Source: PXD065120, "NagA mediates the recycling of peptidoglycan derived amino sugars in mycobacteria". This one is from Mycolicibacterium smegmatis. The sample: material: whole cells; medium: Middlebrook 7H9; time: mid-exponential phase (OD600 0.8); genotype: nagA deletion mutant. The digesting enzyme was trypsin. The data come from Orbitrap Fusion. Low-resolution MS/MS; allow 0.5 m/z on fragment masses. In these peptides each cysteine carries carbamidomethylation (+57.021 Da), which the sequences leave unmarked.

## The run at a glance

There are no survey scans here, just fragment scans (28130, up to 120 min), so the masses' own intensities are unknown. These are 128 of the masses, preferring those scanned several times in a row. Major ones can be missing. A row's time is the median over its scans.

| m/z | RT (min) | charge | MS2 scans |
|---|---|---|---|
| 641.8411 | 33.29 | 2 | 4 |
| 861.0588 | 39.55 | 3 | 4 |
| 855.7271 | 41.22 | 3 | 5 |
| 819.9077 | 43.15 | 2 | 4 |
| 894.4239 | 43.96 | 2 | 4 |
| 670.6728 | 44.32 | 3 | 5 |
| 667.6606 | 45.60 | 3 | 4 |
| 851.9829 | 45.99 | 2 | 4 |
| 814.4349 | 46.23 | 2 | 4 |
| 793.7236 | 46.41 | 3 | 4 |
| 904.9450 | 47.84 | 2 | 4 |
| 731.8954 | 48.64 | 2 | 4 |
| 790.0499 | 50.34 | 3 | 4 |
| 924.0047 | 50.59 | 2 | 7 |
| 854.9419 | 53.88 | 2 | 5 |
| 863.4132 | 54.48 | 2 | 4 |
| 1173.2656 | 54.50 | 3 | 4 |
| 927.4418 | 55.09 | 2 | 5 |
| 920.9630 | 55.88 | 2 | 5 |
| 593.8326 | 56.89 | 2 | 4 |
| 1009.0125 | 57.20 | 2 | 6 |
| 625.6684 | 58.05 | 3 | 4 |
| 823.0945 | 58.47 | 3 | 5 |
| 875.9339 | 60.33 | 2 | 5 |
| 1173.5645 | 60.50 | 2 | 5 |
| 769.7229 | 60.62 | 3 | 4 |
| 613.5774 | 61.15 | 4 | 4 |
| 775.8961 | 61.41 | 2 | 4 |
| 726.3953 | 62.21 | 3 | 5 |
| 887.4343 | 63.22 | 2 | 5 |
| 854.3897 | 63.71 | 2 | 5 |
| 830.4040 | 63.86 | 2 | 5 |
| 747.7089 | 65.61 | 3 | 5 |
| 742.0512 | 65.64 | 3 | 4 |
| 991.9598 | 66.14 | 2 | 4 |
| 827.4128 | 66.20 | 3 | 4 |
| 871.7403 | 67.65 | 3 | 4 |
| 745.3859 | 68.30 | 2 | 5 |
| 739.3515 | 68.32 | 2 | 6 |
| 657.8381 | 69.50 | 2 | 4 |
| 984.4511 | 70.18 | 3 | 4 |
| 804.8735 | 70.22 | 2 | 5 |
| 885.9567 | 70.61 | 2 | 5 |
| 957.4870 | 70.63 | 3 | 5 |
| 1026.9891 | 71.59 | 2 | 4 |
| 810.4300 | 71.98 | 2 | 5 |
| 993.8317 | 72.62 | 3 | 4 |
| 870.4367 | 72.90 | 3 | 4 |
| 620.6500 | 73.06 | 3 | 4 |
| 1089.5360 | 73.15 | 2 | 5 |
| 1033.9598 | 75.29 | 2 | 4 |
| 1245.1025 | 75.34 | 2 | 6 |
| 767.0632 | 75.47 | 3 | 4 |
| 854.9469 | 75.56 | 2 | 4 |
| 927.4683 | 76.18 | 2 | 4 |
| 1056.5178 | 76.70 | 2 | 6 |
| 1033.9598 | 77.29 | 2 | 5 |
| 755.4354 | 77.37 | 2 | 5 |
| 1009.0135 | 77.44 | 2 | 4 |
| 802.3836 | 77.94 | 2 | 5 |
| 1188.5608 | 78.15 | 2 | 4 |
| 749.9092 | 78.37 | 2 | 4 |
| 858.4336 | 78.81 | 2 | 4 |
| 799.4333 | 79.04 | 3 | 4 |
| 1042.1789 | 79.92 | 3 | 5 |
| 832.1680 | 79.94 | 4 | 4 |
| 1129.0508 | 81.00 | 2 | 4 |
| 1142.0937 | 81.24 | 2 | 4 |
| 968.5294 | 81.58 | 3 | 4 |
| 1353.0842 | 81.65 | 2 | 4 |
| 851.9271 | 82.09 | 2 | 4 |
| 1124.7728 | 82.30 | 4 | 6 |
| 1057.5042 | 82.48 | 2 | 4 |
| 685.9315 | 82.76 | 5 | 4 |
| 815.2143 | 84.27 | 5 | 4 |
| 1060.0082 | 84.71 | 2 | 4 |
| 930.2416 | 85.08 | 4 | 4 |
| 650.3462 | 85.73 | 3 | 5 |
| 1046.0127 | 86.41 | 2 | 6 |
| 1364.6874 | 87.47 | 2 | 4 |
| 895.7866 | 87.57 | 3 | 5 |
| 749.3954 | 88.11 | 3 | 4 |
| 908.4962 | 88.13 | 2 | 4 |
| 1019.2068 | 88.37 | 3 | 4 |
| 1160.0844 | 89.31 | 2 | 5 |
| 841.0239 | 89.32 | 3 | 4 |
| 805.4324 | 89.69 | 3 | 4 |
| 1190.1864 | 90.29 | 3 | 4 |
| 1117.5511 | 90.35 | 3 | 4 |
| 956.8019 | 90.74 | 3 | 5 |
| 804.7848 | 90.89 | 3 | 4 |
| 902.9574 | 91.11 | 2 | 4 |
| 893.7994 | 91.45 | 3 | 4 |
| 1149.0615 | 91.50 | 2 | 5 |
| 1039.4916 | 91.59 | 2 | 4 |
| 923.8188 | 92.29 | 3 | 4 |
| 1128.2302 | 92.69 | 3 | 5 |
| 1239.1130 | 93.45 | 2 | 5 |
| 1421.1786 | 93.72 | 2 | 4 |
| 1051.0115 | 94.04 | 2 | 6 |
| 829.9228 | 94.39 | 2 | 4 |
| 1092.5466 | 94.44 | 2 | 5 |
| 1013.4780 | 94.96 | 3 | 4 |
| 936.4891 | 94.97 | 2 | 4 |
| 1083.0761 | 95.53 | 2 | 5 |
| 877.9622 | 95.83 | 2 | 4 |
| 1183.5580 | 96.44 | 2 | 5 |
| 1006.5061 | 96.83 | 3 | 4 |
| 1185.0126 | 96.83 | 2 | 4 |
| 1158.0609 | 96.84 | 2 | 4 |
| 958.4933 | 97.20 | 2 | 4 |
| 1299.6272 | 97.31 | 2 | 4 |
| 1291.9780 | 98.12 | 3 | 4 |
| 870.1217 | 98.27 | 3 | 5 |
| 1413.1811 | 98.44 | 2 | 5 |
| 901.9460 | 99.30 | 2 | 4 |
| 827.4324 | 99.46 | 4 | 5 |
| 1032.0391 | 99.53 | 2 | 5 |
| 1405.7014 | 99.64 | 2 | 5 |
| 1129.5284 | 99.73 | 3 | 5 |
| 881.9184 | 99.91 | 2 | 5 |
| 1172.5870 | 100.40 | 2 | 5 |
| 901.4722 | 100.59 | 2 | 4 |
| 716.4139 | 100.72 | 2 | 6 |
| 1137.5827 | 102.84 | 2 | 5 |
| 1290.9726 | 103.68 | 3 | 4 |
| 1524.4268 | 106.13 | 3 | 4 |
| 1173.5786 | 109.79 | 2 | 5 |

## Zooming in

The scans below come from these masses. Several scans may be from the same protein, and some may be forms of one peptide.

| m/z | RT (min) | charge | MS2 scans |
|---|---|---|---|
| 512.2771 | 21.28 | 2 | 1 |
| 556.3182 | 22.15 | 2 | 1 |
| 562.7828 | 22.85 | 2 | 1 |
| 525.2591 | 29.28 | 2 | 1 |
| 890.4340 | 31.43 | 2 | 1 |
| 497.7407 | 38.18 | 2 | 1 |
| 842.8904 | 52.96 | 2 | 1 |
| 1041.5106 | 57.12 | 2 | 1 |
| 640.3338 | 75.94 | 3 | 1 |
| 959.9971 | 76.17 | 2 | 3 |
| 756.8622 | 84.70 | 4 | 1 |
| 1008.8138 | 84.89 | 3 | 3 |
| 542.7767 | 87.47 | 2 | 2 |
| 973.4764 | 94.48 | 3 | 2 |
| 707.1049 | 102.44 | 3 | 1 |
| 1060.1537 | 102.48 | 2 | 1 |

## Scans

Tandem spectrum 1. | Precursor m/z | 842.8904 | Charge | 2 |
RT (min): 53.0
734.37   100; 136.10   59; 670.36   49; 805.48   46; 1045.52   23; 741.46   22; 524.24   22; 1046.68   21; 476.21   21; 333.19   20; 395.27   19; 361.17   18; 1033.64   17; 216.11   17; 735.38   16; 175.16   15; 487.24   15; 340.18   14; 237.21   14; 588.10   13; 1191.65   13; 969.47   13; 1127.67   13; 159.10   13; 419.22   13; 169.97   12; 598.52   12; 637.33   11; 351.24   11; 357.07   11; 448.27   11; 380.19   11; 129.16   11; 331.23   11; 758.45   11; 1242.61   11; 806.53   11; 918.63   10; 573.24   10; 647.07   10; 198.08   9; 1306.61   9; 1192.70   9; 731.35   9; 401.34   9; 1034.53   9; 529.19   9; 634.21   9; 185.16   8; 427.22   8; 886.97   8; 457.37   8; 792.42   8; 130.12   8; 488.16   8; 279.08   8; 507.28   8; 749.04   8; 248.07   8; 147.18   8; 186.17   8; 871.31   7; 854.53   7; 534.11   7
Candidate: GGTYDGTDIAPLEM(+15.99)TK
Confidence in the match: 0.99
Not ruled out: nothing close
Source protein: 5-methyltetrahydropteroyltriglutamate--homocysteine methyltransferase (metE, A0R6Q9)
Identified fragments: 129.16 y1-18; 136.10 imm Y; 147.18 y1; 198.08 b3-18; 216.11 b3; 248.07 y2; 351.24 a4; 361.17 b4-18; 395.27 y3; 476.21 b5-18; 507.28 y4-17; 524.24 y4; 634.21 b7-18; 637.33 y5; 734.37 y6; 735.38 y6 isotope; 805.48 y7; 806.53 y7 isotope; 918.63 y8; 1033.64 y9; 1034.53 y9 isotope; 1191.65 y11; 1192.70 y11 isotope; 1306.61 y12

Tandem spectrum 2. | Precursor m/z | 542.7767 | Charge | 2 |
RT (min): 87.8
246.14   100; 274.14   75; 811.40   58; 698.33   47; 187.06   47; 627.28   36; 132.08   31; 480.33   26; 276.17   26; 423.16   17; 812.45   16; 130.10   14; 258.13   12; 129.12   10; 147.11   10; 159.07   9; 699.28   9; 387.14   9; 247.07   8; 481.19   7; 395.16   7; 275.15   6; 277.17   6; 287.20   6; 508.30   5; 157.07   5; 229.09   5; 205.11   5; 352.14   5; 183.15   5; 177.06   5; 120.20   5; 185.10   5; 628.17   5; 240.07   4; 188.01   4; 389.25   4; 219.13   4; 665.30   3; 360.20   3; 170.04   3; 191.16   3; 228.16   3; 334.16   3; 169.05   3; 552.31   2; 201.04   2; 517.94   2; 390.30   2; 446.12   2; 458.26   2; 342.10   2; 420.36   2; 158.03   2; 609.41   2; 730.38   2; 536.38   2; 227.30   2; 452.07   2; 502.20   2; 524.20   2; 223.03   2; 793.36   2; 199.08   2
Candidate: SWLAFGFEK
Confidence in the match: 0.99
Not ruled out: nothing close
Source protein: 5-methyltetrahydropteroyltriglutamate--homocysteine methyltransferase (metE, A0R6Q9)
Identified fragments: 120.20 imm F; 129.12 y1-18; 130.10 y1-17; 147.11 y1; 159.07 imm W; 246.14 a2; 258.13 y2-18; 274.14 b2; 276.17 y2; 387.14 b3; 423.16 y3; 458.26 b4; 480.33 y4; 481.19 y4 isotope; 627.28 y5; 628.17 y5 isotope; 698.33 y6; 699.28 y6 isotope; 811.40 y7; 812.45 y7 isotope

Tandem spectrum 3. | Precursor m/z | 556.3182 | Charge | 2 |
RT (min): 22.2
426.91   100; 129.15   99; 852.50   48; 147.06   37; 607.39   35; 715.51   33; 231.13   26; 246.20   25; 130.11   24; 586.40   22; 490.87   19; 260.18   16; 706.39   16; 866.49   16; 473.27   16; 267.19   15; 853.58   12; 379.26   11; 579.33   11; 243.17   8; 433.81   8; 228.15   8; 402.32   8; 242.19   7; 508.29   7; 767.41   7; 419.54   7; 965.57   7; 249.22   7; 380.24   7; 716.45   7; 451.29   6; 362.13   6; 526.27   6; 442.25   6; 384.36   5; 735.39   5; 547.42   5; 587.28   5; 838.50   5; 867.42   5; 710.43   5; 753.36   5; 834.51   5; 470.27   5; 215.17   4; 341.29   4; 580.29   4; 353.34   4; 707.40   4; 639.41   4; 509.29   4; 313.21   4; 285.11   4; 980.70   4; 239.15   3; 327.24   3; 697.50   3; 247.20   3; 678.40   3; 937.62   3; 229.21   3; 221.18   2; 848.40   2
Candidate: MKHEIAGVVK
Confidence in the match: 0.99
Not ruled out: nothing close
Source protein: 5-methyltetrahydropteroyltriglutamate--homocysteine methyltransferase (metE, A0R6Q9)
Identified fragments: 129.15 y1-18; 147.06 y1; 228.15 y2-18; 242.19 b2-18; 243.17 b2-17; 246.20 y2; 260.18 b2; 327.24 y3-18; 379.26 b3-18; 402.32 y4; 426.91 y8^2+; 433.81 b8^2+; 473.27 y5; 490.87 y9^2+; 508.29 b4-18; 526.27 b4; 547.42 prec-18^2+; 586.40 y6; 587.28 y6 isotope; 639.41 b5; 697.50 y7-18; 710.43 b6; 715.51 y7; 716.45 y7 isotope; 767.41 b7; 834.51 y8-18; 838.50 a8; 848.40 b8-18; 852.50 y8; 853.58 y8 isotope; 866.49 b8; 867.42 b8 isotope; 965.57 b9; 980.70 y9

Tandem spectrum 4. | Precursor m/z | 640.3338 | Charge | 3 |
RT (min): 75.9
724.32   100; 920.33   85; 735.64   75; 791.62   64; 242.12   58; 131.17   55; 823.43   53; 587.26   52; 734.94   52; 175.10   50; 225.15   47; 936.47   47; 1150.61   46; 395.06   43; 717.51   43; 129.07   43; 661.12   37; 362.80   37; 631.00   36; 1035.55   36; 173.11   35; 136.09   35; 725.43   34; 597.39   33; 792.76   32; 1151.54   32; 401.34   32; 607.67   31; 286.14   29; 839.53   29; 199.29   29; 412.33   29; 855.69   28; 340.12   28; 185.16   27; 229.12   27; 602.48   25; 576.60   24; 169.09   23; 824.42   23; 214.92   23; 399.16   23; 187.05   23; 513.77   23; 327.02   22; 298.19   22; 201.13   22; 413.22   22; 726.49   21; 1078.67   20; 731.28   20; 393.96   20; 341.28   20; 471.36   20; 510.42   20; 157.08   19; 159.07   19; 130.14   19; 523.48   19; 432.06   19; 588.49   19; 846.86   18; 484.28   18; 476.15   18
Candidate: LQEDLGLDVLVHGEPER
Confidence in the match: 0.99
Not ruled out: nothing close
Source protein: 5-methyltetrahydropteroyltriglutamate--homocysteine methyltransferase (metE, A0R6Q9)
Identified fragments: 157.08 y1-18; 175.10 y1; 201.13 y3^2+; 225.15 b2-17; 242.12 b2; 286.14 y2-18; 362.80 y6^2+; 401.34 y3; 412.33 y7^2+; 587.26 y5; 661.12 y12^2+; 717.51 y13^2+; 724.32 y6; 725.43 y6 isotope; 823.43 y7; 824.42 y7 isotope; 839.53 y15^2+; 936.47 y8; 1035.55 y9; 1150.61 y10; 1151.54 y10 isotope

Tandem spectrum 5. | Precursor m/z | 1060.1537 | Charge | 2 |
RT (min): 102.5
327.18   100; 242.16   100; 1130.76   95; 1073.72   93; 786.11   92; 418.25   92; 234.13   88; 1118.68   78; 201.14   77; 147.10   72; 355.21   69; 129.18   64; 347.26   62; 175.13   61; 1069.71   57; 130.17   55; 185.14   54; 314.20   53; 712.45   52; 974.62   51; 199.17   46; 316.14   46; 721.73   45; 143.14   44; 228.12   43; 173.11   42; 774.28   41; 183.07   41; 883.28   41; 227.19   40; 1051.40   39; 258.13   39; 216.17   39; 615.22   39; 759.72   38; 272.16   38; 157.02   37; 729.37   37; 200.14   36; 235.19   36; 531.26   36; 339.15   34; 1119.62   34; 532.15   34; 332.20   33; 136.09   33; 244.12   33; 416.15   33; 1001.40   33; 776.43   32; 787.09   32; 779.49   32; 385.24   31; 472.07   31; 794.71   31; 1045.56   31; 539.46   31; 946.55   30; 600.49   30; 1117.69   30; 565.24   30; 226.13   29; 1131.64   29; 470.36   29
Candidate: ALGIPARPVVVGPITFLALSK
Confidence in the match: 0.99
Not ruled out: nothing close
Source protein: 5-methyltetrahydropteroyltriglutamate--homocysteine methyltransferase (metE, A0R6Q9)
Identified fragments: 147.10 y1; 185.14 b2; 234.13 y2; 242.16 b3; 347.26 y3; 355.21 b4; 418.25 y4; 531.26 y5; 776.43 b8; 779.49 y7; 883.28 y17^2+; 974.62 b10; 1051.40 prec-18^2+; 1073.72 b11; 1130.76 b12; 1131.64 b12 isotope

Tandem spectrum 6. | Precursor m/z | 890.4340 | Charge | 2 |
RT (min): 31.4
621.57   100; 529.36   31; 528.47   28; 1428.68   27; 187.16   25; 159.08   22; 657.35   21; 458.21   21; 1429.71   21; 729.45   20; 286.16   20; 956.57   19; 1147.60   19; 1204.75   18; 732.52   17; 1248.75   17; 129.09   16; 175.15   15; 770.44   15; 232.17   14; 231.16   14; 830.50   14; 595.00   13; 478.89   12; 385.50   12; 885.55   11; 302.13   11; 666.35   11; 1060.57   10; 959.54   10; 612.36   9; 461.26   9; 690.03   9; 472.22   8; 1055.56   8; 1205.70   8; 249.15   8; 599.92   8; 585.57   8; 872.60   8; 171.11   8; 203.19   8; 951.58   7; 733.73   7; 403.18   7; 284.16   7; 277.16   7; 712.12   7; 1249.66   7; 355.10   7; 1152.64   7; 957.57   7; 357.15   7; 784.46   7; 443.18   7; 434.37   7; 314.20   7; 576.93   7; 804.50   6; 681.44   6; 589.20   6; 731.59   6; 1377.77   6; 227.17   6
Candidate: TEATETSTETPVVTASR
Confidence in the match: 0.99
Not ruled out: nothing close
Source protein: Nuclear transport factor 2 (NTF2) domain superfamily protein (MSMEG_5867, A0R4K6)
Identified fragments: 175.15 y1; 203.19 a2; 231.16 b2; 284.16 b3-18; 302.13 b3; 403.18 b4; 434.37 y4; 729.45 y7; 830.50 y8; 959.54 y9; 1060.57 y10; 1147.60 y11; 1248.75 y12; 1249.66 y12 isotope; 1377.77 y13

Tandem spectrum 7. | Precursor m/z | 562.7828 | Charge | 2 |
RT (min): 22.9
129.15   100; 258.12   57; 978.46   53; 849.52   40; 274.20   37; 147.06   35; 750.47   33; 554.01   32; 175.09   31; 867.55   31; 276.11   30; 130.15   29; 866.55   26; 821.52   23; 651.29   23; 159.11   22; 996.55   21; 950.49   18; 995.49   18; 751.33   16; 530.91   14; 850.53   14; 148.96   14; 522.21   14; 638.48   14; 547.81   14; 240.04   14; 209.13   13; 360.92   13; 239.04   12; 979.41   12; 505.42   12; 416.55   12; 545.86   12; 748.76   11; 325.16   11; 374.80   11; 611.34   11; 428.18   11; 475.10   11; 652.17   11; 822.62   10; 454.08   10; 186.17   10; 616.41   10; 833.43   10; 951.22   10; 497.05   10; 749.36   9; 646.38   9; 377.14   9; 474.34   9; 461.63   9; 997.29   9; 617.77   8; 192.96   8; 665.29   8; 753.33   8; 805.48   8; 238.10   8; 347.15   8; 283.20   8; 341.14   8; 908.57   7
Candidate: SRYDEVVEK
Confidence in the match: 0.99
Not ruled out: nothing close
Source protein: aldehyde dehydrogenase (NAD(+)) (MSMEG_0309, A0QP86)
Identified fragments: 129.15 y1-18; 147.06 y1; 238.10 y4^2+; 276.11 y2; 474.34 y4; 522.21 b4; 554.01 prec-18^2+; 651.29 b5; 652.17 b5 isotope; 750.47 b6; 751.33 b6 isotope; 849.52 b7; 850.53 b7 isotope; 978.46 b8; 979.41 b8 isotope

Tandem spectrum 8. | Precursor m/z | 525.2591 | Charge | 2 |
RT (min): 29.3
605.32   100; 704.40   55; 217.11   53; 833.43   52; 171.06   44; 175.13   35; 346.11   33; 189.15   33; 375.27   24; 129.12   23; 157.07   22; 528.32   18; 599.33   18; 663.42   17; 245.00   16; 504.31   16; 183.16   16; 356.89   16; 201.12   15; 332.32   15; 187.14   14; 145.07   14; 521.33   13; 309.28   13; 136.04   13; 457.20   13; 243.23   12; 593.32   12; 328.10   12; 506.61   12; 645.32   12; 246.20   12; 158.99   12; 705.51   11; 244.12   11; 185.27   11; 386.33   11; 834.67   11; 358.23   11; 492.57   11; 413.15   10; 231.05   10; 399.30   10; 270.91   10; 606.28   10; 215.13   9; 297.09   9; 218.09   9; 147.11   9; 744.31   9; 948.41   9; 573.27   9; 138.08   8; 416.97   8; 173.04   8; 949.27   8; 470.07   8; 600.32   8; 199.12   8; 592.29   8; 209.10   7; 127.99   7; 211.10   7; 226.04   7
Candidate: TDEVTESLR
Confidence in the match: 0.99
Not ruled out: nothing close
Source protein: 5-methyltetrahydropteroyltriglutamate--homocysteine methyltransferase (metE, A0R6Q9)
Identified fragments: 175.13 y1; 189.15 a2; 199.12 b2-18; 217.11 b2; 328.10 b3-18; 346.11 b3; 358.23 y3-17; 375.27 y3; 504.31 y4; 528.32 b5-18; 605.32 y5; 606.28 y5 isotope; 704.40 y6; 705.51 y6 isotope; 744.31 b7-18; 833.43 y7; 948.41 y8

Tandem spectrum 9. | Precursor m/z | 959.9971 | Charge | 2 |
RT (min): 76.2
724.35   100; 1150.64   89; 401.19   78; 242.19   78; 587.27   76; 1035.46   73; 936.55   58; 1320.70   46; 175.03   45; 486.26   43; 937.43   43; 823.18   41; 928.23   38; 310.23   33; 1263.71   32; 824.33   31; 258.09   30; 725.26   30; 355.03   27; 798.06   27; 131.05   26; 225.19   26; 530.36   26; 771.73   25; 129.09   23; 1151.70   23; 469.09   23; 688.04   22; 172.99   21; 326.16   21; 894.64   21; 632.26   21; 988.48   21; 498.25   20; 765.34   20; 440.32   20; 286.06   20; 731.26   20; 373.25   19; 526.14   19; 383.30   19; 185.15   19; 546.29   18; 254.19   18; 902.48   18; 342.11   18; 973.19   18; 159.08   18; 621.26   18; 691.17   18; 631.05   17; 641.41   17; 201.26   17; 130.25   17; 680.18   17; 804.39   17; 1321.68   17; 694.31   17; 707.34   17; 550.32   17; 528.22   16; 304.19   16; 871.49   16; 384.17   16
Same neutral mass as scan 4, at another charge and at about the same time. Recurring here: that scan's b2, y1, y3, y5, y6, y8, y9 and y10.
Candidate: LQEDLGLDVLVHGEPER
Confidence in the match: 0.99
Not ruled out: nothing close
Source protein: 5-methyltetrahydropteroyltriglutamate--homocysteine methyltransferase (metE, A0R6Q9)
Identified fragments: 175.03 y1; 225.19 b2-17; 242.19 b2; 304.19 y2; 383.30 y3-18; 401.19 y3; 469.09 b4-17 or y8^2+; 486.26 b4; 530.36 y4; 587.27 y5; 632.26 y11^2+; 707.34 y6-17; 724.35 y6; 725.26 y6 isotope; 894.64 y16-18^2+; 936.55 y8; 937.43 y8 isotope; 1035.46 y9; 1150.64 y10; 1151.70 y10 isotope; 1263.71 y11; 1320.70 y12; 1321.68 y12 isotope

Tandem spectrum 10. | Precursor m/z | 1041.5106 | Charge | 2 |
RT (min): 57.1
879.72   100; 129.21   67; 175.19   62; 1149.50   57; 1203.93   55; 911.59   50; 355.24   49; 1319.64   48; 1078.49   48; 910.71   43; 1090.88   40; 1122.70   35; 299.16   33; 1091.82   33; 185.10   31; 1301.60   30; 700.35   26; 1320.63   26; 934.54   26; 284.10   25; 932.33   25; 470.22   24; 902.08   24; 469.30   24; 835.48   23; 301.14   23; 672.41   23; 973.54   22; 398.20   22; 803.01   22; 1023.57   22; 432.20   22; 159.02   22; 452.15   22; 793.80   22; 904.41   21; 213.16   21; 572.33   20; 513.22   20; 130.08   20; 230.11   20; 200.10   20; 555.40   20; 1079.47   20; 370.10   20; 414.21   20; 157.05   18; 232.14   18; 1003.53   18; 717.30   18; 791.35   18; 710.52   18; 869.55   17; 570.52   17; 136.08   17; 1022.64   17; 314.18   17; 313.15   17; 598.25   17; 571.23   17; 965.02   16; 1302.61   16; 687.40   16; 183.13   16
Candidate: IANDSVYGLAGSVYTTDHAK
Confidence in the match: 0.99
Not ruled out: nothing close
Source protein: aldehyde dehydrogenase (NAD(+)) (MSMEG_0309, A0QP86)
Identified fragments: 136.08 imm Y; 157.05 a2; 185.10 b2; 200.10 y2-18; 299.16 b3; 355.24 y3; 414.21 b4; 470.22 y4; 571.23 y5; 572.33 a6; 672.41 y6; 791.35 y15^2+; 934.54 y8; 1003.53 y9-18; 1078.49 y10; 1079.47 y10 isotope; 1149.50 y11; 1319.64 y13; 1320.63 y13 isotope

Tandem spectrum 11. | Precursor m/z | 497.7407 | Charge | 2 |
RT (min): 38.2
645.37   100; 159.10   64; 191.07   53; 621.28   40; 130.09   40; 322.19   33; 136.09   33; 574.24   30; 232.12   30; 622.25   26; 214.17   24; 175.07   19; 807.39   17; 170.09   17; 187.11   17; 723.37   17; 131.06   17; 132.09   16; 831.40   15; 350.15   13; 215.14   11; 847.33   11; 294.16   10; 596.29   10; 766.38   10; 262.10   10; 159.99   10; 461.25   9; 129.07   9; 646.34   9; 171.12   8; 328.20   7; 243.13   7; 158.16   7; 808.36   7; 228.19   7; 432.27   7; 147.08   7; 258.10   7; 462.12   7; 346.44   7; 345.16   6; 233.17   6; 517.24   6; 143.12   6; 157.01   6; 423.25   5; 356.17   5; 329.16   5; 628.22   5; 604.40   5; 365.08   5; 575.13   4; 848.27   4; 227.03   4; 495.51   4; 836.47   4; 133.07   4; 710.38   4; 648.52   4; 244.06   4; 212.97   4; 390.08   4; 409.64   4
Candidate: YWAGNLDR
Confidence in the match: 0.99
Not ruled out: nothing close
Source protein: 5-methyltetrahydropteroyltriglutamate--homocysteine methyltransferase (metE, A0R6Q9)
Identified fragments: 157.01 y1-18; 158.16 y1-17; 159.10 imm W; 175.07 y1; 322.19 a2; 350.15 b2; 517.24 y4; 574.24 y5; 628.22 y6-17; 645.37 y6; 646.34 y6 isotope; 831.40 y7

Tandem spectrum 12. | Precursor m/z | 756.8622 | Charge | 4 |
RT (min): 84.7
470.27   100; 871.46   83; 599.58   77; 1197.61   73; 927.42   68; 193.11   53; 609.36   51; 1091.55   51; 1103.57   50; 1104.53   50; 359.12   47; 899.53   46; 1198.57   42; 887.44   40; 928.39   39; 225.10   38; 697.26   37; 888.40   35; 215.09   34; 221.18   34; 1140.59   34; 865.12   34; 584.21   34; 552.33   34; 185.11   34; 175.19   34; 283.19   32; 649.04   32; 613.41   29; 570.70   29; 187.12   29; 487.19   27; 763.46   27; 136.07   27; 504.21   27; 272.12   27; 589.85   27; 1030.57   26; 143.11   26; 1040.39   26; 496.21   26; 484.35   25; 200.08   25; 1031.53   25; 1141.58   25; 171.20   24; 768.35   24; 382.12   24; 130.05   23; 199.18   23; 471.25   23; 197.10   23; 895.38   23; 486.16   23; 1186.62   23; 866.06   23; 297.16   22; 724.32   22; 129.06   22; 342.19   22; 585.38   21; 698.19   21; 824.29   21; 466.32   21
Candidate: SHMEVLDDLNAAGFGNGVGPGVYDIHSPR
Confidence in the match: 0.99
Not ruled out: nothing close
Source protein: 5-methyltetrahydropteroyltriglutamate--homocysteine methyltransferase (metE, A0R6Q9)
Identified fragments: 136.07 imm Y; 175.19 y1; 197.10 a2; 225.10 b2; 272.12 y2; 342.19 y3-17; 359.12 y3; 496.21 y4; 584.21 b5; 609.36 y5; 613.41 b11^2+; 649.04 b12^2+ or y12^2+; 697.26 b6; 698.19 b6 isotope; 724.32 y6; 865.12 y17^2+ or b17^2+; 887.44 y7; 927.42 b8; 928.39 b8 isotope; 1040.39 b9; 1140.59 y10; 1141.58 y10 isotope; 1197.61 y11; 1198.57 y11 isotope

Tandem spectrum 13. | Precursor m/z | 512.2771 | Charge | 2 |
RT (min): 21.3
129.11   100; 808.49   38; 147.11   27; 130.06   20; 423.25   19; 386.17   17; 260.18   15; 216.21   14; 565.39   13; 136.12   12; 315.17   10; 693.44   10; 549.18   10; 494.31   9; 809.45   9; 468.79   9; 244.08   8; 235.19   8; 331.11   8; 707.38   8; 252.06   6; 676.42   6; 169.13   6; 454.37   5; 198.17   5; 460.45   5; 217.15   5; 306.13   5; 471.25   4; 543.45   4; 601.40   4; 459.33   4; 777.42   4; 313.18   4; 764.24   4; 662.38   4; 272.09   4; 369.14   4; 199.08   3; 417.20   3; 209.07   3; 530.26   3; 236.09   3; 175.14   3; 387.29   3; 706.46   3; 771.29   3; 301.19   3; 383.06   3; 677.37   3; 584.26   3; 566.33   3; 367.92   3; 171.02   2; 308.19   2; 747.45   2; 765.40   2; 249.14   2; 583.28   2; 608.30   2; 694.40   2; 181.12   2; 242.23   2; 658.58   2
Candidate: SKDQAAYLK
Confidence in the match: 0.99
Not ruled out: nothing close
Source protein: 5-methyltetrahydropteroyltriglutamate--homocysteine methyltransferase (metE, A0R6Q9)
Identified fragments: 129.11 y1-18; 136.12 imm Y; 147.11 y1; 198.17 b2-18; 216.21 b2; 242.23 y2-18; 260.18 y2; 313.18 b3-18; 331.11 b3; 423.25 y3; 459.33 b4; 468.79 y8^2+; 494.31 y4; 530.26 b5; 565.39 y5; 566.33 y5 isotope; 583.28 b6-18; 584.26 b6-17; 601.40 b6; 676.42 y6-17; 677.37 y6-17 isotope; 693.44 y6; 694.40 y6 isotope; 808.49 y7; 809.45 y7 isotope

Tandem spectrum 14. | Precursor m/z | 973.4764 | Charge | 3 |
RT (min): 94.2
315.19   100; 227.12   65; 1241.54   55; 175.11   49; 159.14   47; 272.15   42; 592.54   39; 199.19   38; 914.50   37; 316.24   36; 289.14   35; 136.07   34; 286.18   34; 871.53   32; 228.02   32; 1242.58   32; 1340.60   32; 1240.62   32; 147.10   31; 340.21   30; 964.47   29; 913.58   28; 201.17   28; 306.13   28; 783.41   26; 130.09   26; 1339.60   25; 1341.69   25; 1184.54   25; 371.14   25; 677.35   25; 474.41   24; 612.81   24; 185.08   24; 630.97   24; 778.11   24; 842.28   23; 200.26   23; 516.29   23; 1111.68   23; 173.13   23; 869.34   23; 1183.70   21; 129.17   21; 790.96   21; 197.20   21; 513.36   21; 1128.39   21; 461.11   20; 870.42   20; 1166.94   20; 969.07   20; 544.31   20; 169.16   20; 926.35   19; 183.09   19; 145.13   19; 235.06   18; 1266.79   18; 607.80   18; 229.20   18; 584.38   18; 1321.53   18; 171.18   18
Candidate: WFDTNYHYIVPELGPDTSFALHPAK
Confidence in the match: 0.90
Not ruled out: nothing close
Source protein: 5-methyltetrahydropteroyltriglutamate--homocysteine methyltransferase (metE, A0R6Q9)
Identified fragments: 129.17 y1-18; 130.09 y1-17; 136.07 imm Y; 147.10 y1; 159.14 imm W; 201.17 y2-17; 306.13 a2; 315.19 y3; 592.54 y11^2+; 677.35 y13^2+; 783.41 y7; 964.47 b7; 969.07 y18-18^2+; 1128.39 y20^2+; 1183.70 y11; 1240.62 y12; 1321.53 b10-18; 1339.60 b10

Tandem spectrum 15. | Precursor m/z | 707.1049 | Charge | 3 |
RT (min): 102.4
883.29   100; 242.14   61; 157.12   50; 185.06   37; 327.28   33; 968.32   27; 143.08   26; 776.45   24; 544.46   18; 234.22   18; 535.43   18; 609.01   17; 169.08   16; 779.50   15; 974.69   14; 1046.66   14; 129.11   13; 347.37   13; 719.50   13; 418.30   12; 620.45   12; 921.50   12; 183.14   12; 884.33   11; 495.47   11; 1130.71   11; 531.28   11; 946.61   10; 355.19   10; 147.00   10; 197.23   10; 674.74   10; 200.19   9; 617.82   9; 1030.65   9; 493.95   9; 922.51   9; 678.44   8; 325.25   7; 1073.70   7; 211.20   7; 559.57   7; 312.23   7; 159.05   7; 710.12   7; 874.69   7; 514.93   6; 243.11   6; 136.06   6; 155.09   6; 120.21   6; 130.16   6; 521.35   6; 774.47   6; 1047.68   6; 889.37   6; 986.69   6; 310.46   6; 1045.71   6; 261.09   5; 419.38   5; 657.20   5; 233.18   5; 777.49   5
The same neutral mass as scan 5, at another charge and at about the same time. The peaks in common include that scan's b12, y1, y2, y3, y4, y5, y7 and y17^2+.
Candidate: ALGIPARPVVVGPITFLALSK
Confidence in the match: 0.99
Not ruled out: nothing close
Source protein: 5-methyltetrahydropteroyltriglutamate--homocysteine methyltransferase (metE, A0R6Q9)
Identified fragments: 120.21 imm F; 129.11 y1-18; 147.00 y1; 157.12 a2; 185.06 b2; 234.22 y2; 242.14 b3; 327.28 a4; 347.37 y3; 355.19 b4; 418.30 y4; 495.47 y9^2+; 514.93 y10-18^2+; 531.28 y5; 678.44 y6; 776.45 b8; 777.49 b8 isotope; 779.50 y7; 883.29 y17^2+; 968.32 y19^2+; 974.69 b10; 1046.66 y10; 1047.68 y10 isotope; 1073.70 b11; 1130.71 b12

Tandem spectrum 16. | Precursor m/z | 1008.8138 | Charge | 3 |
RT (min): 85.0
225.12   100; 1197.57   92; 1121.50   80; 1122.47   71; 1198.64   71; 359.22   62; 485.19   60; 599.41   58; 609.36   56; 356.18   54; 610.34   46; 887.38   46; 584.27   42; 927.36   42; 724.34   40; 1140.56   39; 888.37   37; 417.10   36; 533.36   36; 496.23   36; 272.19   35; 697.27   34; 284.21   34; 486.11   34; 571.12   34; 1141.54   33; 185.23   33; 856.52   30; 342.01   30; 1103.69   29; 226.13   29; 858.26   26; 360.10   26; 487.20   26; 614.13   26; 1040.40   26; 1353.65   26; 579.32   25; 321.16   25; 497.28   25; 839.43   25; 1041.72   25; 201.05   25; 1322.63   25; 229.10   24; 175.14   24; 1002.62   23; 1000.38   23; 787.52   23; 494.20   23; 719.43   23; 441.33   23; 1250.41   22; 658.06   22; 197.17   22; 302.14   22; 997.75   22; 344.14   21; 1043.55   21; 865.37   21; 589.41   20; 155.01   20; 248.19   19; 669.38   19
The same neutral mass as scan 12, at another charge and at about the same time. Recurring here: scan 12's y2, y3, y4, y5, y6, y7, y10 and y11.
Candidate: SHMEVLDDLNAAGFGNGVGPGVYDIHSPR
Confidence in the match: 0.99
Not ruled out: nothing close
Source protein: 5-methyltetrahydropteroyltriglutamate--homocysteine methyltransferase (metE, A0R6Q9)
Identified fragments: 175.14 y1; 197.17 a2; 225.12 b2; 272.19 y2; 356.18 b3; 359.22 y3; 485.19 b4; 496.23 y4; 584.27 b5; 599.41 y11^2+; 609.36 y5; 669.38 a6; 697.27 b6; 724.34 y6; 865.37 b17^2+ or y17^2+; 887.38 y7; 927.36 b8; 1040.40 b9; 1043.55 y9; 1140.56 y10; 1141.54 y10 isotope; 1197.57 y11; 1198.64 y11 isotope; 1353.65 y13 or b13

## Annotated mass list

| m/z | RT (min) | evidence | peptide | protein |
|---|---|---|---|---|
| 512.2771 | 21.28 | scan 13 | SKDQAAYLK | metE |
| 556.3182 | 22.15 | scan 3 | MKHEIAGVVK | metE |
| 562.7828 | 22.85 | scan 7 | SRYDEVVEK | aldehyde dehydrogenase (NAD(+)) (A0QP86) |
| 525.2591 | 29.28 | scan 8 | TDEVTESLR | metE |
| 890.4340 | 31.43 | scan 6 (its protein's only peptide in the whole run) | TEATETSTETPVVTASR | Nuclear transport factor 2 (NTF2) domain superfamily protein (A0R4K6) (rests on one peptide) |
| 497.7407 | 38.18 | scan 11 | YWAGNLDR | metE |
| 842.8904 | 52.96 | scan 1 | GGTYDGTDIAPLEM(+15.99)TK | metE |
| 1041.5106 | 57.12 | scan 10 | IANDSVYGLAGSVYTTDHAK | aldehyde dehydrogenase (NAD(+)) (A0QP86) |
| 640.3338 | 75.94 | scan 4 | LQEDLGLDVLVHGEPER | metE |
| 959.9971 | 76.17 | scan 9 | LQEDLGLDVLVHGEPER | metE |
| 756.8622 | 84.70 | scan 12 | SHMEVLDDLNAAGFGNGVGPGVYDIHSPR | metE |
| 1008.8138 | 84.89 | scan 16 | SHMEVLDDLNAAGFGNGVGPGVYDIHSPR | metE |
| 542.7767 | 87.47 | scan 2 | SWLAFGFEK | metE |
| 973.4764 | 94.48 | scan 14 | WFDTNYHYIVPELGPDTSFALHPAK | metE |
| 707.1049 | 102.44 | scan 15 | ALGIPARPVVVGPITFLALSK | metE |
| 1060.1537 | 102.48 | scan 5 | ALGIPARPVVVGPITFLALSK | metE |

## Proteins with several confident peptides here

- Scans 1, 2, 3, 4, 5, 8, 9, 11, 12, 13, 14, 15 and 16: 10 peptides of 5-methyltetrahydropteroyltriglutamate--homocysteine methyltransferase (metE, A0R6Q9). These scans cover residues 40-47, 114-154, 164-184, 359-367, 478-504, 628-636, 686-714 and 750-758 of its 771 residues.
- Scans 7 and 10: 2 peptides of aldehyde dehydrogenase (NAD(+)) (MSMEG_0309, A0QP86). These scans cover residues 309-317 and 417-436 of its 497 residues.